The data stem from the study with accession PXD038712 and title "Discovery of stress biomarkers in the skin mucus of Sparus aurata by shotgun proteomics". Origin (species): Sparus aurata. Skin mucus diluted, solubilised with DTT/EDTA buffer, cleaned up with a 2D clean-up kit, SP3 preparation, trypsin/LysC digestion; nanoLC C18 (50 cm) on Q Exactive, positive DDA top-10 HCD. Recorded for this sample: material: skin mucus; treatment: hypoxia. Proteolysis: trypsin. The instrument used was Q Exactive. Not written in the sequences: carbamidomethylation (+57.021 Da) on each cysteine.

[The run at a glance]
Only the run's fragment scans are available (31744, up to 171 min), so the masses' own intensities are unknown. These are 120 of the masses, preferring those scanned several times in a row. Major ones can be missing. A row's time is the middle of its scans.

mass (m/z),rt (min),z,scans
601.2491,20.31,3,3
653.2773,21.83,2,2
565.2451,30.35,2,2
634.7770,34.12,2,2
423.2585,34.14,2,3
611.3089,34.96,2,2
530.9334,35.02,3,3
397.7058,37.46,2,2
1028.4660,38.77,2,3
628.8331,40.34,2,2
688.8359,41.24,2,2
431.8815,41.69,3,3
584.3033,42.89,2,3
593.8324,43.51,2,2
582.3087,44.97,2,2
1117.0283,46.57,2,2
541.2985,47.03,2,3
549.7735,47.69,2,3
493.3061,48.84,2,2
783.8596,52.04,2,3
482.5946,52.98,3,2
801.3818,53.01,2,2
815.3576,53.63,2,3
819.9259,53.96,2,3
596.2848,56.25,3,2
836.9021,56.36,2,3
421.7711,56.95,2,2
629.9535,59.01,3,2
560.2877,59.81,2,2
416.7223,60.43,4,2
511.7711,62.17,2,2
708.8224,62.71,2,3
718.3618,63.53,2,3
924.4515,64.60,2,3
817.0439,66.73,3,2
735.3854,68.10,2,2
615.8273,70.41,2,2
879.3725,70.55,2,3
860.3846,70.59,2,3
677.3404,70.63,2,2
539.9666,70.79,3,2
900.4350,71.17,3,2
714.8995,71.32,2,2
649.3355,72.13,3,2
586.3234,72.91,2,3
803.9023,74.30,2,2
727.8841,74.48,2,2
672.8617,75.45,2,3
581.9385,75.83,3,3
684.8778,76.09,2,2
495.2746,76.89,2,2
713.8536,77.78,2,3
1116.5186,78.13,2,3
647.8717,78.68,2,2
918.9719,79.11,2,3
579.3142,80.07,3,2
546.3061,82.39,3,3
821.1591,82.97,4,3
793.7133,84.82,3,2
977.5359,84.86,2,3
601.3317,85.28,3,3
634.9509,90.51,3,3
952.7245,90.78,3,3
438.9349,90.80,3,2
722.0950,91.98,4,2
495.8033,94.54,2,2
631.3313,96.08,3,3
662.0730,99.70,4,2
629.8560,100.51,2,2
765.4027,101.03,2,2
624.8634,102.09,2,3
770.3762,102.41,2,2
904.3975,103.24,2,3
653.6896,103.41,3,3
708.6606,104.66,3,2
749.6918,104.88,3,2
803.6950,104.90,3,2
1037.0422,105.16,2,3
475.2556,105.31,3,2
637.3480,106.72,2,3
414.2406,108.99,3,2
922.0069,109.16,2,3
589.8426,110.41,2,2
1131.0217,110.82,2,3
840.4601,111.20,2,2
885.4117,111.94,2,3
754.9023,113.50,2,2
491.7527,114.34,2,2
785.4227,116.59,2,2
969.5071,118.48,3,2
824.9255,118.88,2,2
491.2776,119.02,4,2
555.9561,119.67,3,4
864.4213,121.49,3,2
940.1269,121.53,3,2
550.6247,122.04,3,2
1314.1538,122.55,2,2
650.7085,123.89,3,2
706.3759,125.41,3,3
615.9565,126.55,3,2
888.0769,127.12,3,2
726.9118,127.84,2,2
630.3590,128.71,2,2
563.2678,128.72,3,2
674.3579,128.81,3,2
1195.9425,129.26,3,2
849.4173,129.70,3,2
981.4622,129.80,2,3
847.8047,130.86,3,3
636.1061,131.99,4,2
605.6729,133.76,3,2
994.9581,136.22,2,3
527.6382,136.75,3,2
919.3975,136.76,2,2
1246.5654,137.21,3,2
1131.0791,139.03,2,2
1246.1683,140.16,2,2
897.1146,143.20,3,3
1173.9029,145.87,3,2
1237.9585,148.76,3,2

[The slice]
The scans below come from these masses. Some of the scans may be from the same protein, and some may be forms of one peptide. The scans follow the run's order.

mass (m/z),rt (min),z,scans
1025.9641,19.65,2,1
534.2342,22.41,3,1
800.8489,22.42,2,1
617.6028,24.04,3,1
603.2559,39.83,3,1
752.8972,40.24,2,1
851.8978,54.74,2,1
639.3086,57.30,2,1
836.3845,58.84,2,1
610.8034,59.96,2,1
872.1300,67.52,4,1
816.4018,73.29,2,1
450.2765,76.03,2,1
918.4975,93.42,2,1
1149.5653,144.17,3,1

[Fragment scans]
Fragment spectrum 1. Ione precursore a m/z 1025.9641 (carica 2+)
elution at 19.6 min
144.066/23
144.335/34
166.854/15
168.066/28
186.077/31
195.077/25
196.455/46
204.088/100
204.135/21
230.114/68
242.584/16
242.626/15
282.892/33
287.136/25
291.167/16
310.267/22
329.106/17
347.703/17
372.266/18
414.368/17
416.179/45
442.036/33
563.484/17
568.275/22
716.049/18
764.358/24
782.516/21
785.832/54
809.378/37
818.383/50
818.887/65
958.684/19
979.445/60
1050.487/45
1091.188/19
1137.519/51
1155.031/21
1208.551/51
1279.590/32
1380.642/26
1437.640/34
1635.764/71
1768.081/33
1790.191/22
Marked peaks: 1635.764 [y19] | 230.114 [b2] | 818.887 [y19++ isotope] | 979.445 [y11] | 1137.519 [y13] | 1208.551 [y14] | 818.383 [y19++] | 416.179 [b4] | 1050.487 [y12] | 809.378 [y19-H2O++] | 1279.590 [y15] | 1380.642 [y16] | 287.136 [b3] | 764.358 [y8] | 204.135 [y2] | 291.167 [y3]
Peptide call: TQGEPTGTAASAGSAGNNSTSGK
Probability correct: 99%
Source protein: Zinc finger protein 609b (ZNF609, A0A671V7U7)

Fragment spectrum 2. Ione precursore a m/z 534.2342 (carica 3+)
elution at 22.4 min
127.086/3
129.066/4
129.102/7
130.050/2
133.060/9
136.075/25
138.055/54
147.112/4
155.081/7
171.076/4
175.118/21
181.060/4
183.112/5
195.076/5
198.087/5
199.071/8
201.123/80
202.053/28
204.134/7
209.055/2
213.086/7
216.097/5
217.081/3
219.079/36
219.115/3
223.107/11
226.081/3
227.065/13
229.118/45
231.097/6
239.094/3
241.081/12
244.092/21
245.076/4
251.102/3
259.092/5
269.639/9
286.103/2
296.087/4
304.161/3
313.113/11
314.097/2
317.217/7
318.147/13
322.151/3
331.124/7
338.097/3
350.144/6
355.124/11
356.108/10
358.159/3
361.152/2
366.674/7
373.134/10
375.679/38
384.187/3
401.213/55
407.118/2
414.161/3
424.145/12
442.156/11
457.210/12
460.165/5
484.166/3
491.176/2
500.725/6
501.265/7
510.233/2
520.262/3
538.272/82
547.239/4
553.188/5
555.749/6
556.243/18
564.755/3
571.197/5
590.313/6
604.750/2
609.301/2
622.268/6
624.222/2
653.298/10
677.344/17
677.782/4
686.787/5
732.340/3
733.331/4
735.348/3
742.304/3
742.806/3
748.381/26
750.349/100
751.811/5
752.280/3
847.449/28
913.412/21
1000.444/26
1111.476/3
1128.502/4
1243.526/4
Marked peaks: 750.349 [y6] | 538.272 [y4] | 201.123 [a2] | 401.213 [y3] | 229.118 [b2] | 375.679 [y6++] | 1000.444 [y8] | 136.075 [immonium Y] | 175.118 [y1] | 913.412 [y7] | 244.092 [int DQ] | 556.243 [y9-NH3++] | 227.065 [int ED-H2O] | 318.147 [y5-H2O++] | 241.081 [int EE-H2O] | 457.210 [y7++] | 355.124 [int EDQ-H2O] | 313.113 [int DQS-H2O] | 223.107 [int SY-CO] | 373.134 [int EDQ] | 653.298 [y5] | 269.639 [y4++] | 331.124 [int DQS] | 213.086 [int PD] | 366.674 [y6-H2O++] | 231.097 [int EE-CO] | 350.144 [int PDH] | 555.749 [y9-H2O++] | 622.268 [y10++] | 500.725 [y8++] | 198.087 [int QS-H2O] | 259.092 [int EE] | 460.165 [int EDQS] | 216.097 [int QS] | 686.787 [y11++] | 245.076 [int ED] | 677.782 [y11-H2O++] | 1128.502 [y9] | 1243.526 [y10] | 564.755 [y9++] | 217.081 [int ED-CO] | 384.187 [y3-NH3] | 251.102 [int SY] | 304.161 [y2] | 742.806 [y12-H2O++ isotope] | 1111.476 [y9-NH3] | 742.304 [y12-H2O++] | 520.262 [y4-H2O] | 732.340 [y6-H2O] | 358.159 [b3]
Peptide call: VEEDQSYPDHPER
Probability correct: 99%
Source protein: B30.2/SPRY domain-containing protein (A0A671XAB5)

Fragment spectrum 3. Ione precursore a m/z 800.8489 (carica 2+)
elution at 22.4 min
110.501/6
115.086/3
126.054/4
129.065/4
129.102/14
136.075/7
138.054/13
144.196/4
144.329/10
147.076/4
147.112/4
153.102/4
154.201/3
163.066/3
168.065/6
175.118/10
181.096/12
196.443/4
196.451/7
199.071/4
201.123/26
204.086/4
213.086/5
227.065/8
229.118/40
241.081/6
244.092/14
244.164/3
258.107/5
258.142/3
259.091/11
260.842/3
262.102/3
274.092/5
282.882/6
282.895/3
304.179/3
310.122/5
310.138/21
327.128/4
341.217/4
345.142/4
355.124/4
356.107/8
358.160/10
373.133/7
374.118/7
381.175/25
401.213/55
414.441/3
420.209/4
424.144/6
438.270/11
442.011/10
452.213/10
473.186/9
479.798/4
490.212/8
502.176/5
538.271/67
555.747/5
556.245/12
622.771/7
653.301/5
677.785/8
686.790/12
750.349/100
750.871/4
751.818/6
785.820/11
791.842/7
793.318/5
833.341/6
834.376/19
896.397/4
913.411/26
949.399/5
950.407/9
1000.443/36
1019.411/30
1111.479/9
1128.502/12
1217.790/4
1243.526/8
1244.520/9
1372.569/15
Same neutral mass as scan 2, at another charge and at about the same time. Shared peaks include scan 2's y4, y5, y6, y7, y8, y9, y10 and y11++.
Marked peaks: 750.349 [y6] | 538.271 [y4] | 401.213 [y3] | 229.118 [b2] | 1000.443 [y8] | 913.411 [y7] | 201.123 [a2] | 1372.569 [y11] | 244.092 [int DQ] | 556.245 [y9-NH3++] | 1128.502 [y9] | 686.790 [y11++] | 259.091 [int EE] | 175.118 [y1] | 358.160 [b3] | 473.186 [b4] | 1111.479 [y9-NH3] | 1244.520 [y10 isotope] | 1243.526 [y10] | 356.107 [int EED-H2O] | 677.785 [y11-H2O++] | 374.118 [int EED] | 791.842 [precursor-H2O++] | 136.075 [immonium Y] | 373.133 [int EDQ] | 241.081 [int EE-H2O] | 653.301 [y5] | 555.747 [y9-H2O++] | 502.176 [int EEDQ] | 213.086 [int PD] | 355.124 [int EDQ-H2O]
Peptide call: VEEDQSYPDHPER
Probability correct: 99%
Source protein: B30.2/SPRY domain-containing protein (A0A671XAB5)

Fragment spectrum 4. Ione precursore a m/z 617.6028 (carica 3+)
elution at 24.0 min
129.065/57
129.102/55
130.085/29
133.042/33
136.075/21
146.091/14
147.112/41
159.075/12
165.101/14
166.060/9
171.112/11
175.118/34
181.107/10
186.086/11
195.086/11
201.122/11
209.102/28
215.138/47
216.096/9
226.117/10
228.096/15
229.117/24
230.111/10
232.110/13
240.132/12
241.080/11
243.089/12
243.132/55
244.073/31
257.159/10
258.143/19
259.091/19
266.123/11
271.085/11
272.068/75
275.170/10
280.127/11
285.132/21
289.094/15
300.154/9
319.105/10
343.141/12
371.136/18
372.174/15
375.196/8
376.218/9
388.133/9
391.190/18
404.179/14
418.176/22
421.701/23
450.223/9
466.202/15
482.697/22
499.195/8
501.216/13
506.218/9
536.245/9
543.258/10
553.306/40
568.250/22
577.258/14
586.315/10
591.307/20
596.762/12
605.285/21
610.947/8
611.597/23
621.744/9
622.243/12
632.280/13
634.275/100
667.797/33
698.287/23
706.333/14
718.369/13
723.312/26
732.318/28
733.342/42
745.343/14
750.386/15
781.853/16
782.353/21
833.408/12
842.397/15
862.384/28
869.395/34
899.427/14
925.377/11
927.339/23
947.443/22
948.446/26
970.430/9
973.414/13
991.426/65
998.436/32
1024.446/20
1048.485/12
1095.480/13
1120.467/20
Marked peaks: 272.068 [b2-NH3] | 129.102 [y1-H2O] | 147.112 [y1] | 869.395 [y7] | 133.042 [immonium C(cam)] | 667.797 [y12++] | 998.436 [y8] | 130.085 [y1-NH3] | 732.318 [y13++] | 723.312 [y13-H2O++] | 611.597 [precursor-H2O+++] | 698.287 [b7-H2O] | 482.697 [b9-H2O++] | 568.250 [y9++] | 418.176 [b8-H2O++] | 136.075 [immonium Y] | 782.353 [y14++ isotope] | 591.307 [y5] | 258.143 [y2-NH3] | 371.136 [b3-NH3] | 781.853 [y14++] | 289.094 [b2] | 706.333 [y6] | 632.280 [y11++] | 596.762 [y10++] | 622.243 [b11-H2O++ isotope] | 266.123 [int AGH] | 271.085 [b2-H2O] | 257.159 [y2-H2O] | 275.170 [y2] | 621.744 [b11-H2O++] | 300.154 [int VEA] | 376.218 [y3] | 499.195 [b4-H2O]
Peptide call: QCVEAAGHEYDTNTQK
Probability correct: 99%
Source protein: Vacuolar protein sorting-associated protein 16 homolog (VPS16, A0A671YX13)

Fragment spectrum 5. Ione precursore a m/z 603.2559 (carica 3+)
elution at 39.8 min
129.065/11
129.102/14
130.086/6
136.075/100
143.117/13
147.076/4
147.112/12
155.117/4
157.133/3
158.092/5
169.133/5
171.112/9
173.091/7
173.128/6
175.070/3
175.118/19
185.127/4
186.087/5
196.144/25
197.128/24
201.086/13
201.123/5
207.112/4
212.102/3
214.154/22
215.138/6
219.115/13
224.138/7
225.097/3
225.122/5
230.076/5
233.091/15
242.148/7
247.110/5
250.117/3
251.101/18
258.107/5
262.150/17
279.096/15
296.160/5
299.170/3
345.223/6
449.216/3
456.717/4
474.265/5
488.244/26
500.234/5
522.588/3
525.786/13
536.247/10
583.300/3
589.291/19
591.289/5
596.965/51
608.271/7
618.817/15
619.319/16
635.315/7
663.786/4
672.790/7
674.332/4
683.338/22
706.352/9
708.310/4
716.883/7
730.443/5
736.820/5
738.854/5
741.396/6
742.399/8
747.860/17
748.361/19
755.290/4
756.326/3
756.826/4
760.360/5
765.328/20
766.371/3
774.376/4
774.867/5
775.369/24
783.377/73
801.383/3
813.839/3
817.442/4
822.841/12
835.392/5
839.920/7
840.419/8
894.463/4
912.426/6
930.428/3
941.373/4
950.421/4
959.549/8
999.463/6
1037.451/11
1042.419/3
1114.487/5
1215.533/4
Marked peaks: 136.075 [immonium Y] | 488.244 [y4] | 775.369 [y6] | 765.328 [y14++] | 175.118 [y1] | 589.291 [y5] | 251.101 [a2] | 262.150 [y2] | 279.096 [b2] | 822.841 [y15++] | 608.271 [y10++] | 672.790 [y11++] | 912.426 [y7] | 999.463 [y8] | 1114.487 [y9] | 258.107 [int GAE] | 158.092 [y1-NH3] | 500.234 [y8++] | 230.076 [int DGG] | 186.087 [int GGA] | 736.820 [y13++] | 456.717 [y7++] | 756.826 [y14-H2O++ isotope] | 663.786 [y11-H2O++] | 708.310 [y12++] | 1215.533 [y10] | 813.839 [y15-H2O++] | 756.326 [y14-H2O++]
Peptide call: YDGGAETDSHWTPESR
Probability correct: 99%
Source protein: a variant or close relative of B30.2/SPRY domain-containing protein (A0A671XAB5)
Apparently also in the isolation window: QIAEEADRKYEEVAR, charge 3, m/z 602.97; its peaks: 242.148 [b2] | 345.223 [y3] | 474.265 [y4] | 766.371 [y6] | 894.463 [y7]

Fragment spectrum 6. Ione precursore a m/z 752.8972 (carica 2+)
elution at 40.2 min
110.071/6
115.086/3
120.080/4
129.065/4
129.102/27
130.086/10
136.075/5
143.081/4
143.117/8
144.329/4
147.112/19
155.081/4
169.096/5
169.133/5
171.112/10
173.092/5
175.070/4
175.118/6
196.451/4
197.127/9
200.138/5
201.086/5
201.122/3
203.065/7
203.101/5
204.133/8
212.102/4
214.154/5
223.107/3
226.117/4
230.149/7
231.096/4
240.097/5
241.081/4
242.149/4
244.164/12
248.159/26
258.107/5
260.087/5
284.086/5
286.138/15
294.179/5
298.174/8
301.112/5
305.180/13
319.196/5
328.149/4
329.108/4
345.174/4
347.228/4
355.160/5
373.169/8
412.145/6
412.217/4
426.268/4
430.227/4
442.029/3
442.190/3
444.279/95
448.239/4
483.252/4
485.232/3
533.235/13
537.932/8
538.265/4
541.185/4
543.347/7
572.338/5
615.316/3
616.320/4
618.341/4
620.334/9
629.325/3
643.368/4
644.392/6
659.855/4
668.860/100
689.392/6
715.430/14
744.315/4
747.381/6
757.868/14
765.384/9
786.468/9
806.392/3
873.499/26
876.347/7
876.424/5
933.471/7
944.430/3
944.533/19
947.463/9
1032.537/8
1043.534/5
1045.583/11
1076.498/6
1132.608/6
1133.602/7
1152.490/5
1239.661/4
Marked peaks: 444.279 [y4] | 129.102 [y1-H2O] | 248.159 [y2] | 873.499 [y9] | 147.112 [y1] | 944.533 [y10] | 286.138 [b3] | 715.430 [y7] | 1045.583 [y11] | 130.086 [y1-NH3] | 171.112 [b2] | 786.468 [y8] | 373.169 [b4] | 143.117 [a2] | 298.174 [int TVP] | 1133.602 [y12 isotope] | 543.347 [y5] | 230.149 [y2-H2O] | 1132.608 [y12] | 644.392 [y6] | 355.160 [b4-H2O] | 260.087 [int GDS] | 345.174 [a4] | 426.268 [y4-H2O] | 347.228 [y3] | 944.430 [b11-H2O] | 442.190 [b5-H2O]
Peptide call: LGDSSTASAATVPVTK
Probability correct: 99%
Source protein: Ubiquitin carboxyl-terminal hydrolase 48 (USP48, A0A671WD69)

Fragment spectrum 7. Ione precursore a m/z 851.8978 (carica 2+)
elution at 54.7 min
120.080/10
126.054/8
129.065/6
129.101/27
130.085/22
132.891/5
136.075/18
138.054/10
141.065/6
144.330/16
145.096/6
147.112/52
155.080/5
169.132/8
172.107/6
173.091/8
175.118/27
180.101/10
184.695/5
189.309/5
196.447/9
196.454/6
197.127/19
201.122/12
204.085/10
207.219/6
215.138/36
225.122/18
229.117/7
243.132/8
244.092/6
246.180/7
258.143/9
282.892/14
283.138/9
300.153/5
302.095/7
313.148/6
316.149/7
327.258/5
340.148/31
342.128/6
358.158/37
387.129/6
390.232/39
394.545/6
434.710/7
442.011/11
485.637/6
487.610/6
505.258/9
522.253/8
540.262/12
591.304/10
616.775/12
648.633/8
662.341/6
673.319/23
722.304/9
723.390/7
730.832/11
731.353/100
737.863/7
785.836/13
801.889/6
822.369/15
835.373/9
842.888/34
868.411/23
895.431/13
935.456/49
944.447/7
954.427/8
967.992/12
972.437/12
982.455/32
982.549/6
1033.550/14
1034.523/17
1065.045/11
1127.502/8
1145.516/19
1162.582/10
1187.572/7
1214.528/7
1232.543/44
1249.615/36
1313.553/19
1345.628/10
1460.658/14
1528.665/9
Marked peaks: 731.353 [y7] | 147.112 [y1] | 1232.543 [y11] | 390.232 [y4] | 358.158 [b3] | 215.138 [a2] | 842.888 [precursor-H2O++] | 982.455 [y9] | 340.148 [b3-H2O] | 129.101 [y1-H2O] | 673.319 [y12++] | 868.411 [y8] | 130.085 [y1-NH3] | 1145.516 [y10] | 1313.553 [b11] | 225.122 [b2-H2O] | 136.075 [immonium Y] | 1460.658 [y13] | 201.122 [int LS] | 540.262 [b5-H2O] | 972.437 [b8] | 616.775 [y11++] | 730.832 [y13++] | 1345.628 [y12] | 835.373 [b7] | 505.258 [y5] | 1127.502 [y10-H2O] | 954.427 [b8-H2O] | 243.132 [b2] | 316.149 [int DLS] | 246.180 [y2] | 229.117 [int LD] | 1214.528 [y11-H2O] | 944.447 [a8] | 434.710 [y8++] | 342.128 [int PED]
Peptide call: ELDLSYNHPEDSGVK
Probability correct: 99%
Source protein: B30.2/SPRY domain-containing protein (A0A671XAB5)

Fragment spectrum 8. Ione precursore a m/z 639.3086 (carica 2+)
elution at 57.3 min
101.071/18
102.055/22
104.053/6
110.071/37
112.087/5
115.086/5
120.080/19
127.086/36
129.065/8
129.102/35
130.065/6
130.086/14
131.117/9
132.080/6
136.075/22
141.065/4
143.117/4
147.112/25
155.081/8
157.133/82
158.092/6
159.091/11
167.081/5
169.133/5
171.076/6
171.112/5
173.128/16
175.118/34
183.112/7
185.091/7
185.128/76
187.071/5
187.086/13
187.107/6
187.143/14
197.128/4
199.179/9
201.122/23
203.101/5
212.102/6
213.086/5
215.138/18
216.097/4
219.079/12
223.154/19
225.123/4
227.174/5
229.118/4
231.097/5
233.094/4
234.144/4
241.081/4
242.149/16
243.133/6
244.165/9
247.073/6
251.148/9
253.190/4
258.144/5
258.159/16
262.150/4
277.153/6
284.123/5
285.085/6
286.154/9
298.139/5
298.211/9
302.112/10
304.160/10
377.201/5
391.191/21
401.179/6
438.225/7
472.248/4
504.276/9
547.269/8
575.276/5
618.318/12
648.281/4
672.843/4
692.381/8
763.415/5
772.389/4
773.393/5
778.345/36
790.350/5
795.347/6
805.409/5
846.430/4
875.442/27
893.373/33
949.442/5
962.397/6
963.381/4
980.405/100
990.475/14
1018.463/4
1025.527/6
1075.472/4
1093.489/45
Marked peaks: 980.405 [y8] | 157.133 [a2] | 185.128 [b2] | 1093.489 [y9] | 778.345 [y6] | 175.118 [y1] | 893.373 [y7] | 102.055 [immonium E] | 391.191 [y3] | 618.318 [y5] | 304.160 [y2] | 298.211 [b3] | 504.276 [y4] | 158.092 [y1-NH3] | 962.397 [y8-H2O] | 112.087 [immonium R-NH3] | 963.381 [y8-NH3] | 1075.472 [y9-H2O]
Peptide call: ALLSDCNLSER
Probability correct: 99%
Source protein: a variant or close relative of B30.2/SPRY domain-containing protein (A0A671XAB5)

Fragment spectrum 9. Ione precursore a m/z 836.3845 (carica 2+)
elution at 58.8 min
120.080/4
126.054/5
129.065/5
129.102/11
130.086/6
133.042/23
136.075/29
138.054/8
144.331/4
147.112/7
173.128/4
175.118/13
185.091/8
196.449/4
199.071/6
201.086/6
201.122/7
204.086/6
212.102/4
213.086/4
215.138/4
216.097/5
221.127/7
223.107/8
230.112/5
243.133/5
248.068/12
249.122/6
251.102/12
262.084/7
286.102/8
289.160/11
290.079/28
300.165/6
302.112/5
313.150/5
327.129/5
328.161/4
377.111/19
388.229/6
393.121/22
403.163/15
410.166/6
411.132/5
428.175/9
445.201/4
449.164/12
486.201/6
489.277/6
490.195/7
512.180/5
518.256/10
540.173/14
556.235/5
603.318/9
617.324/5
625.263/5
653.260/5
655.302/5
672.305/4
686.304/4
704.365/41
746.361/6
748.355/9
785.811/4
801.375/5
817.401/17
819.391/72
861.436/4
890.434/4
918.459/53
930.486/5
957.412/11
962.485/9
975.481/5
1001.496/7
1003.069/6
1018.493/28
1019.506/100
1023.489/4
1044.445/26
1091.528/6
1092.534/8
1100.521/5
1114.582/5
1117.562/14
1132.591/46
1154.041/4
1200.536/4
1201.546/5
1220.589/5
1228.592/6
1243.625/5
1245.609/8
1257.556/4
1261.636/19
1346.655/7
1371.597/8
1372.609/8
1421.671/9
Marked peaks: 1019.506 [y9] | 819.391 [y7] | 918.459 [y8] | 1132.591 [y10] | 704.365 [y6] | 136.075 [immonium Y] | 290.079 [int CE] | 133.042 [immonium C(cam)] | 393.121 [b3-H2O] | 377.111 [int SCE] | 1261.636 [y11] | 403.163 [int CEL] | 540.173 [b4] | 175.118 [y1] | 251.102 [b2] | 248.068 [int SC] | 289.160 [y2] | 603.318 [y5] | 1421.671 [y12] | 223.107 [a2] | 262.084 [int CE-CO] | 490.195 [int SCEL] | 1001.496 [y9-H2O] | 201.122 [int TV] | 489.277 [y4] | 388.229 [y3] | 801.375 [y7-H2O] | 1114.582 [y10-H2O] | 216.097 [int TN] | 411.132 [b3] | 653.260 [b5] | 512.180 [a4] | 1243.625 [y11-H2O] | 625.263 [a5] | 243.133 [int EL] | 173.128 [int TV-CO] | 215.138 [int LT]
Peptide call: YSCELTVDTNTVNR
Probability correct: 99%
Source protein: a variant or close relative of B30.2/SPRY domain-containing protein (A0A671XAB5)

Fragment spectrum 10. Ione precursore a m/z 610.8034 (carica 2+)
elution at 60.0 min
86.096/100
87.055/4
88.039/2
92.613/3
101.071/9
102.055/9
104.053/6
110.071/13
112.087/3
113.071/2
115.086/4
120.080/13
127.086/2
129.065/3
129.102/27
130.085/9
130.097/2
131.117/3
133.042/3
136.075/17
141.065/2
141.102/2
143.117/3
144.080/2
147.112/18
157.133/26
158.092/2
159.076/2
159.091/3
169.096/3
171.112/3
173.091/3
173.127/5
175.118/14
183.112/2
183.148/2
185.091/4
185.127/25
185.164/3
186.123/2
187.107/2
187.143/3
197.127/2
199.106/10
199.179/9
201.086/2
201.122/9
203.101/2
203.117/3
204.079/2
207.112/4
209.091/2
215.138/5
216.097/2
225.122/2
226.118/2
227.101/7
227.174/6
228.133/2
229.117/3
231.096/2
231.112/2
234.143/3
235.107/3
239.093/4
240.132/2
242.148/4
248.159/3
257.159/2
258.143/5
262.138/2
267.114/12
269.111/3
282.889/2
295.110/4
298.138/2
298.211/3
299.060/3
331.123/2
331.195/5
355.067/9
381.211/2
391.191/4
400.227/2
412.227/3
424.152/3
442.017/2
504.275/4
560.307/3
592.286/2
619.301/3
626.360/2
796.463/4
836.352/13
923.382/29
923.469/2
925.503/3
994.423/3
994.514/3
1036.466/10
Marked peaks: 86.096 [immonium L/I] | 923.382 [y8] | 157.133 [a2] | 185.127 [b2] | 175.118 [y1] | 836.352 [y7] | 1036.466 [y9] | 102.055 [immonium E] | 258.143 [int LSG] | 504.275 [y4] | 391.191 [y3] | 298.211 [b3] | 133.042 [immonium C(cam)] | 619.301 [y5] | 112.087 [immonium R-NH3] | 158.092 [y1-NH3] | 88.039 [immonium D] | 240.132 [int LSG-H2O]
Peptide call: ALLSGCDLSER
Probability correct: 99%
Source protein: B30.2/SPRY domain-containing protein (A0A671XAB5) (or a close relative)

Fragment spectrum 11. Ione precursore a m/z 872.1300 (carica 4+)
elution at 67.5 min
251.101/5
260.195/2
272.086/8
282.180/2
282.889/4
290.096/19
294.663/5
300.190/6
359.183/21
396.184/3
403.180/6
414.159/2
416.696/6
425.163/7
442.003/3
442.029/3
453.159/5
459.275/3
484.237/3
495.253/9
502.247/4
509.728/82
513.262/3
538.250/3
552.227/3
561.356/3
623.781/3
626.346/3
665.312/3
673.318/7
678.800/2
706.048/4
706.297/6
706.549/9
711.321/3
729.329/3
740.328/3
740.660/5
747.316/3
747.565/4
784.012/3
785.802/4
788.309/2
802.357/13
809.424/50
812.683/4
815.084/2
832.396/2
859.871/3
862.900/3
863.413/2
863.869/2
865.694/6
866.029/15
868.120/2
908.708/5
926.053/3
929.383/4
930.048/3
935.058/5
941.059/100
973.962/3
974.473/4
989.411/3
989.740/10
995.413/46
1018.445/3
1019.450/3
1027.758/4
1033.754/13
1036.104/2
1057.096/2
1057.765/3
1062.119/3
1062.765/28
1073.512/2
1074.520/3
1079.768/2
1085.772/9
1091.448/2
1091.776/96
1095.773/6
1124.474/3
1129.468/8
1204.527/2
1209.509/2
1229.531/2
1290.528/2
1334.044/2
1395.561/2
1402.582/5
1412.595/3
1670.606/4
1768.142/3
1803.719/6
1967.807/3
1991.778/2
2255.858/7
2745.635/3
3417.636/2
Marked peaks: 941.059 [y23+++] | 1091.776 [y27+++] | 509.728 [y8++] | 995.413 [y24+++] | 1062.765 [y26+++] | 359.183 [y5++] | 290.096 [int SSD] | 866.029 [y21+++ isotope] | 802.357 [y13++] | 1033.754 [y25+++] | 1129.468 [y28+++] | 272.086 [int SSD-H2O] | 673.318 [y11++] | 416.696 [y6++] | 865.694 [y21+++] | 300.190 [b3] | 403.180 [int LSSD] | 908.708 [y22+++] | 740.660 [y18+++ isotope] | 453.159 [int SSDY] | 1402.582 [y23-NH3++] | 294.663 [y4++] | 502.247 [b5] | 484.237 [b5-H2O] | 665.312 [b6] | 740.328 [y18+++] | 623.781 [y10++] | 859.871 [y14++] | 729.329 [y12-NH3++] | 1018.445 [y8] | 459.275 [y3] | 711.321 [y17+++] | 1209.509 [y20-NH3++] | 1229.531 [y10-NH3] | 282.180 [b3-H2O]
Peptide call: VLSSDYPECSESQREDEEVLDGEDEEQRR
Probability correct: 99%
Source protein: B30.2/SPRY domain-containing protein (A0A671XAB5)

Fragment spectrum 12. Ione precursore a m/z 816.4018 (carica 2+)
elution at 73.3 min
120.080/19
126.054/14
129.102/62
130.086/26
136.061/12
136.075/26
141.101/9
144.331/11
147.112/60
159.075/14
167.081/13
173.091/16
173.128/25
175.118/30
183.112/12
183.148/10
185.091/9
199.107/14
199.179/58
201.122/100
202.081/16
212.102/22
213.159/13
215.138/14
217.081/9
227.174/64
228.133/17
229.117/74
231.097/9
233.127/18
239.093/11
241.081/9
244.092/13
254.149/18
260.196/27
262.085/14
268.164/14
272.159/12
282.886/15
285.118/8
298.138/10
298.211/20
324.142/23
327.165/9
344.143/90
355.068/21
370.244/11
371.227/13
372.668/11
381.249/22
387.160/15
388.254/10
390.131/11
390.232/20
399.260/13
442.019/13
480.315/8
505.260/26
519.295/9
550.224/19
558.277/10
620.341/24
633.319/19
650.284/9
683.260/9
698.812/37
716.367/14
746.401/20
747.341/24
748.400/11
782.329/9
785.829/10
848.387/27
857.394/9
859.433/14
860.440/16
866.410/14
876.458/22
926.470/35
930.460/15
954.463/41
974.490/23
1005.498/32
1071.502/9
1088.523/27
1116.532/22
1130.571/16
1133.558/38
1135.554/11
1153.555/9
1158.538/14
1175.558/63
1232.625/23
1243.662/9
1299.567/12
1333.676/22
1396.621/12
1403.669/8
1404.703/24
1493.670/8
Marked peaks: 201.122 [a2] | 344.143 [b3] | 229.117 [b2] | 1175.558 [y11] | 129.102 [y1-H2O] | 147.112 [y1] | 1088.523 [y10] | 505.260 [y5] | 130.086 [y1-NH3] | 974.490 [y9] | 746.401 [y7] | 390.232 [y4] | 633.319 [y6] | 860.440 [y8] | 1158.538 [y11-NH3] | 1071.502 [y10-NH3] | 1403.669 [y13]
Peptide call: EVDLSNNNLQDSGVK
Probability correct: 90%
Source protein: a variant or close relative of B30.2/SPRY domain-containing protein (A0A671XAB5)

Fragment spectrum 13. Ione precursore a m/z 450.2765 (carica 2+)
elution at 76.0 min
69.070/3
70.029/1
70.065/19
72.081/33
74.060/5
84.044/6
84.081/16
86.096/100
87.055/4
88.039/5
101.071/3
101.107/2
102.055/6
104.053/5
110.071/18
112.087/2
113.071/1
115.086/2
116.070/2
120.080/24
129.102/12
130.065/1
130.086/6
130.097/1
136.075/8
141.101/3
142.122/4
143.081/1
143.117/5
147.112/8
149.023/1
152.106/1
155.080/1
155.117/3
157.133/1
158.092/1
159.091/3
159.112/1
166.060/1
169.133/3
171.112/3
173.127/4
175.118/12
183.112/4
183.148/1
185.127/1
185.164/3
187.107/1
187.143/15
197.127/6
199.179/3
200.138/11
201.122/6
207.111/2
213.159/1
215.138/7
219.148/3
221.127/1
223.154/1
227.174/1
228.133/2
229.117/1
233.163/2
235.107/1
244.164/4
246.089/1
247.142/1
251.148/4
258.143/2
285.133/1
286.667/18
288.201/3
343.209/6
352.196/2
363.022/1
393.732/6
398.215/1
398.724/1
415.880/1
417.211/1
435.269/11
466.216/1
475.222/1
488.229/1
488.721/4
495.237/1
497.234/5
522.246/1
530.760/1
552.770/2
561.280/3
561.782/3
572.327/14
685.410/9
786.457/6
Marked peaks: 86.096 [immonium L/I] | 120.080 [immonium F] | 286.667 [y4++] | 110.071 [immonium H] | 187.143 [a2] | 572.327 [y4] | 175.118 [y1] | 435.269 [y3] | 685.410 [y5] | 215.138 [b2] | 786.457 [y6] | 393.732 [y6++] | 343.209 [y5++] | 197.127 [b2-H2O] | 74.060 [immonium T] | 251.148 [int LH] | 288.201 [y2] | 112.087 [immonium R-NH3] | 352.196 [int TLH] | 285.133 [int HF] | 223.154 [int LH-CO] | 158.092 [y1-NH3] | 398.215 [int LHF]
Peptide call: ITLHFLR
Probability correct: 99%
Source protein: B30.2/SPRY domain-containing protein (A0A671XAB5)

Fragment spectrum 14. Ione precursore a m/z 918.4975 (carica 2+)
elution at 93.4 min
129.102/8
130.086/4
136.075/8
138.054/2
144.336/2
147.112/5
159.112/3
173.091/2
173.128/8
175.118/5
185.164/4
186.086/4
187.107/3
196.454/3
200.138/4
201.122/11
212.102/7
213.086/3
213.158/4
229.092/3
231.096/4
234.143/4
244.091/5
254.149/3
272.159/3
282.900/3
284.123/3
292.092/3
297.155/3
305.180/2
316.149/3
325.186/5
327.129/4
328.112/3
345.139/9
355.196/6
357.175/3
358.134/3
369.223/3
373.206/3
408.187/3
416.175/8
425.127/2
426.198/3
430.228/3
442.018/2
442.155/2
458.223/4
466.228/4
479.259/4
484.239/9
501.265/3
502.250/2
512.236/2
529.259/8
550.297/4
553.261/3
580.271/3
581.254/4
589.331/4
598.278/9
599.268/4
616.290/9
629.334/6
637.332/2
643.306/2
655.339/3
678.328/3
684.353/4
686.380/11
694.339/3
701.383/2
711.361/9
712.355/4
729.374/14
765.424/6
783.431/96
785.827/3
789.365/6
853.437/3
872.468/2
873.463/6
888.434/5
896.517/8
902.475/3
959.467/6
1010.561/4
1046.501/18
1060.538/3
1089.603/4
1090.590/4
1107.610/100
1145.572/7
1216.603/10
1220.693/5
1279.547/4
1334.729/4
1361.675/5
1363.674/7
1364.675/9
Marked peaks: 1107.610 [y12] | 783.431 [y9] | 729.374 [b7] | 201.122 [b2] | 686.380 [y8] | 598.278 [b6-H2O] | 345.139 [int TEN] | 484.239 [b5-H2O] | 711.361 [b7-H2O] | 616.290 [b6] | 173.128 [a2] | 129.102 [y1-H2O] | 896.517 [y10] | 416.175 [int ATEN] | 212.102 [int PN] | 765.424 [y9-H2O] | 355.196 [b4-H2O] | 147.112 [y1] | 325.186 [int NIP] | 244.091 [int EN] | 1220.693 [y13] | 1334.729 [y14] | 1090.590 [y12-NH3] | 599.268 [b6-NH3] | 479.259 [int PPGGGL] | 458.223 [int TENI] | 1089.603 [y12-H2O] | 1010.561 [y11] | 327.129 [int TEN-H2O] | 234.143 [y2] | 130.086 [y1-NH3] | 231.096 [int TE] | 589.331 [y7] | 272.159 [b3] | 357.175 [int ENI] | 213.086 [int TE-H2O] | 373.206 [b4] | 254.149 [b3-H2O] | 502.250 [b5] | 701.383 [a7] | 305.180 [y3] | 173.091 [int AT]
Peptide call: SIATENIPNLPPGGGLASK
Probability correct: 99%
Source protein: a variant or close relative of Protein phosphatase 1A (PPM1A, A0A671WF98)

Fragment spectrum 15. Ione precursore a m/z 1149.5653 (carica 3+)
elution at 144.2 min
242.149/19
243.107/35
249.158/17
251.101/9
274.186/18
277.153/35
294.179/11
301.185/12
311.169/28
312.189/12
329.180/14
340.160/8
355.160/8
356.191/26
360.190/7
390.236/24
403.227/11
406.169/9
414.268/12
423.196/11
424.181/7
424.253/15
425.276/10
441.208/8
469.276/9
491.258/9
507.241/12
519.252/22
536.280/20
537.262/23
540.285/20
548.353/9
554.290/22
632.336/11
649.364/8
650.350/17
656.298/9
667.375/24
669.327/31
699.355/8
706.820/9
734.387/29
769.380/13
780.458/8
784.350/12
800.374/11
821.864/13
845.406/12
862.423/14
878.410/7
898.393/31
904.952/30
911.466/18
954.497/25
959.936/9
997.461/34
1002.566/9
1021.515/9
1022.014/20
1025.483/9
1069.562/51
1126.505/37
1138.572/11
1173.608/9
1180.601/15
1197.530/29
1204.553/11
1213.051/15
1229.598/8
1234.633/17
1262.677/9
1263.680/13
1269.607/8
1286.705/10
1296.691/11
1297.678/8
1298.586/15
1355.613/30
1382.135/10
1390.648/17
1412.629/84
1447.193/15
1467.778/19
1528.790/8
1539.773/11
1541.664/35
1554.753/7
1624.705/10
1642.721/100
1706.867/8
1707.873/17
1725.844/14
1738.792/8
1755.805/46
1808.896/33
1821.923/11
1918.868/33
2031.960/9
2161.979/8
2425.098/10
Marked peaks: 1642.721 [y15] | 1412.629 [y13] | 1755.805 [y16] | 1126.505 [y9] | 277.153 [int IY] | 243.107 [b3] | 1541.664 [y14] | 997.461 [y8] | 1918.868 [y17] | 898.393 [y7] | 669.327 [y5] | 1355.613 [y12] | 1197.530 [y10] | 356.191 [int LNQ] | 667.375 [b7] | 390.236 [int LYI] | 537.262 [b6-NH3] | 554.290 [b6] | 519.252 [int NQIY] | 536.280 [b6-H2O] | 540.285 [y4] | 242.149 [int QI] | 274.186 [y2] | 1390.648 [y24++] | 650.350 [b7-NH3] | 249.158 [int IY-CO] | 1213.051 [y21++] | 1447.193 [y25++] | 1298.586 [y11] | 821.864 [y15++] | 784.350 [y6] | 507.241 [int IYTE] | 312.189 [int PTL] | 423.196 [b5-H2O] | 403.227 [y3] | 1204.553 [y21-NH3++] | 294.179 [int PTL-H2O] | 1624.705 [y15-H2O] | 2425.098 [y21] | 1382.135 [y24-NH3++] | 425.276 [int PTLL] | 2031.960 [y18] | 959.936 [y17++] | 706.820 [y13++] | 469.276 [int LLNQ] | 1528.790 [b14] | 340.160 [b4] | 1269.607 [y22++] | 649.364 [b7-H2O] | 441.208 [b5] | 1738.792 [y16-NH3] | 878.410 [y16++] | 424.181 [b5-NH3]
Peptide call: AGNPTLLNQIYTELYITEGGTAEVNDEHEVR
Probability correct: 99%
Source protein: B30.2/SPRY domain-containing protein (A0A671XAB5)

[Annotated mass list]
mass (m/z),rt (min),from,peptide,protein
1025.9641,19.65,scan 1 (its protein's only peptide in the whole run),TQGEPTGTAASAGSAGNNSTSGK,ZNF609 (rests on one peptide)
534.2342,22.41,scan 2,VEEDQSYPDHPER,B30.2/SPRY domain-containing protein (A0A671XAB5)
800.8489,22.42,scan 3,VEEDQSYPDHPER,B30.2/SPRY domain-containing protein (A0A671XAB5)
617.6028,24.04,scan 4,QCVEAAGHEYDTNTQK,VPS16
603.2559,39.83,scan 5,YDGGAETDSHWTPESR,a variant or close relative of B30.2/SPRY domain-containing protein (A0A671XAB5)
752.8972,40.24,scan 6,LGDSSTASAATVPVTK,USP48
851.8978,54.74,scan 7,ELDLSYNHPEDSGVK,B30.2/SPRY domain-containing protein (A0A671XAB5)
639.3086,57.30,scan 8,ALLSDCNLSER,a variant or close relative of B30.2/SPRY domain-containing protein (A0A671XAB5)
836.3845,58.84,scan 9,YSCELTVDTNTVNR,a variant or close relative of B30.2/SPRY domain-containing protein (A0A671XAB5)
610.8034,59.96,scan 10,ALLSGCDLSER,B30.2/SPRY domain-containing protein (A0A671XAB5) (or a close relative)
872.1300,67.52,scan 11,VLSSDYPECSESQREDEEVLDGEDEEQRR,B30.2/SPRY domain-containing protein (A0A671XAB5)
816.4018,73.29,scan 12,EVDLSNNNLQDSGVK,a variant or close relative of B30.2/SPRY domain-containing protein (A0A671XAB5)
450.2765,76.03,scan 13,ITLHFLR,B30.2/SPRY domain-containing protein (A0A671XAB5)
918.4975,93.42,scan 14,SIATENIPNLPPGGGLASK,a variant or close relative of PPM1A
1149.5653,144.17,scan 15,AGNPTLLNQIYTELYITEGGTAEVNDEHEVR,B30.2/SPRY domain-containing protein (A0A671XAB5)

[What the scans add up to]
- Scans 2, 3, 5, 7, 8, 9, 10, 11, 12, 13 and 15: 10 peptides of B30.2/SPRY domain-containing protein (A0A671XAB5) or of its close relatives.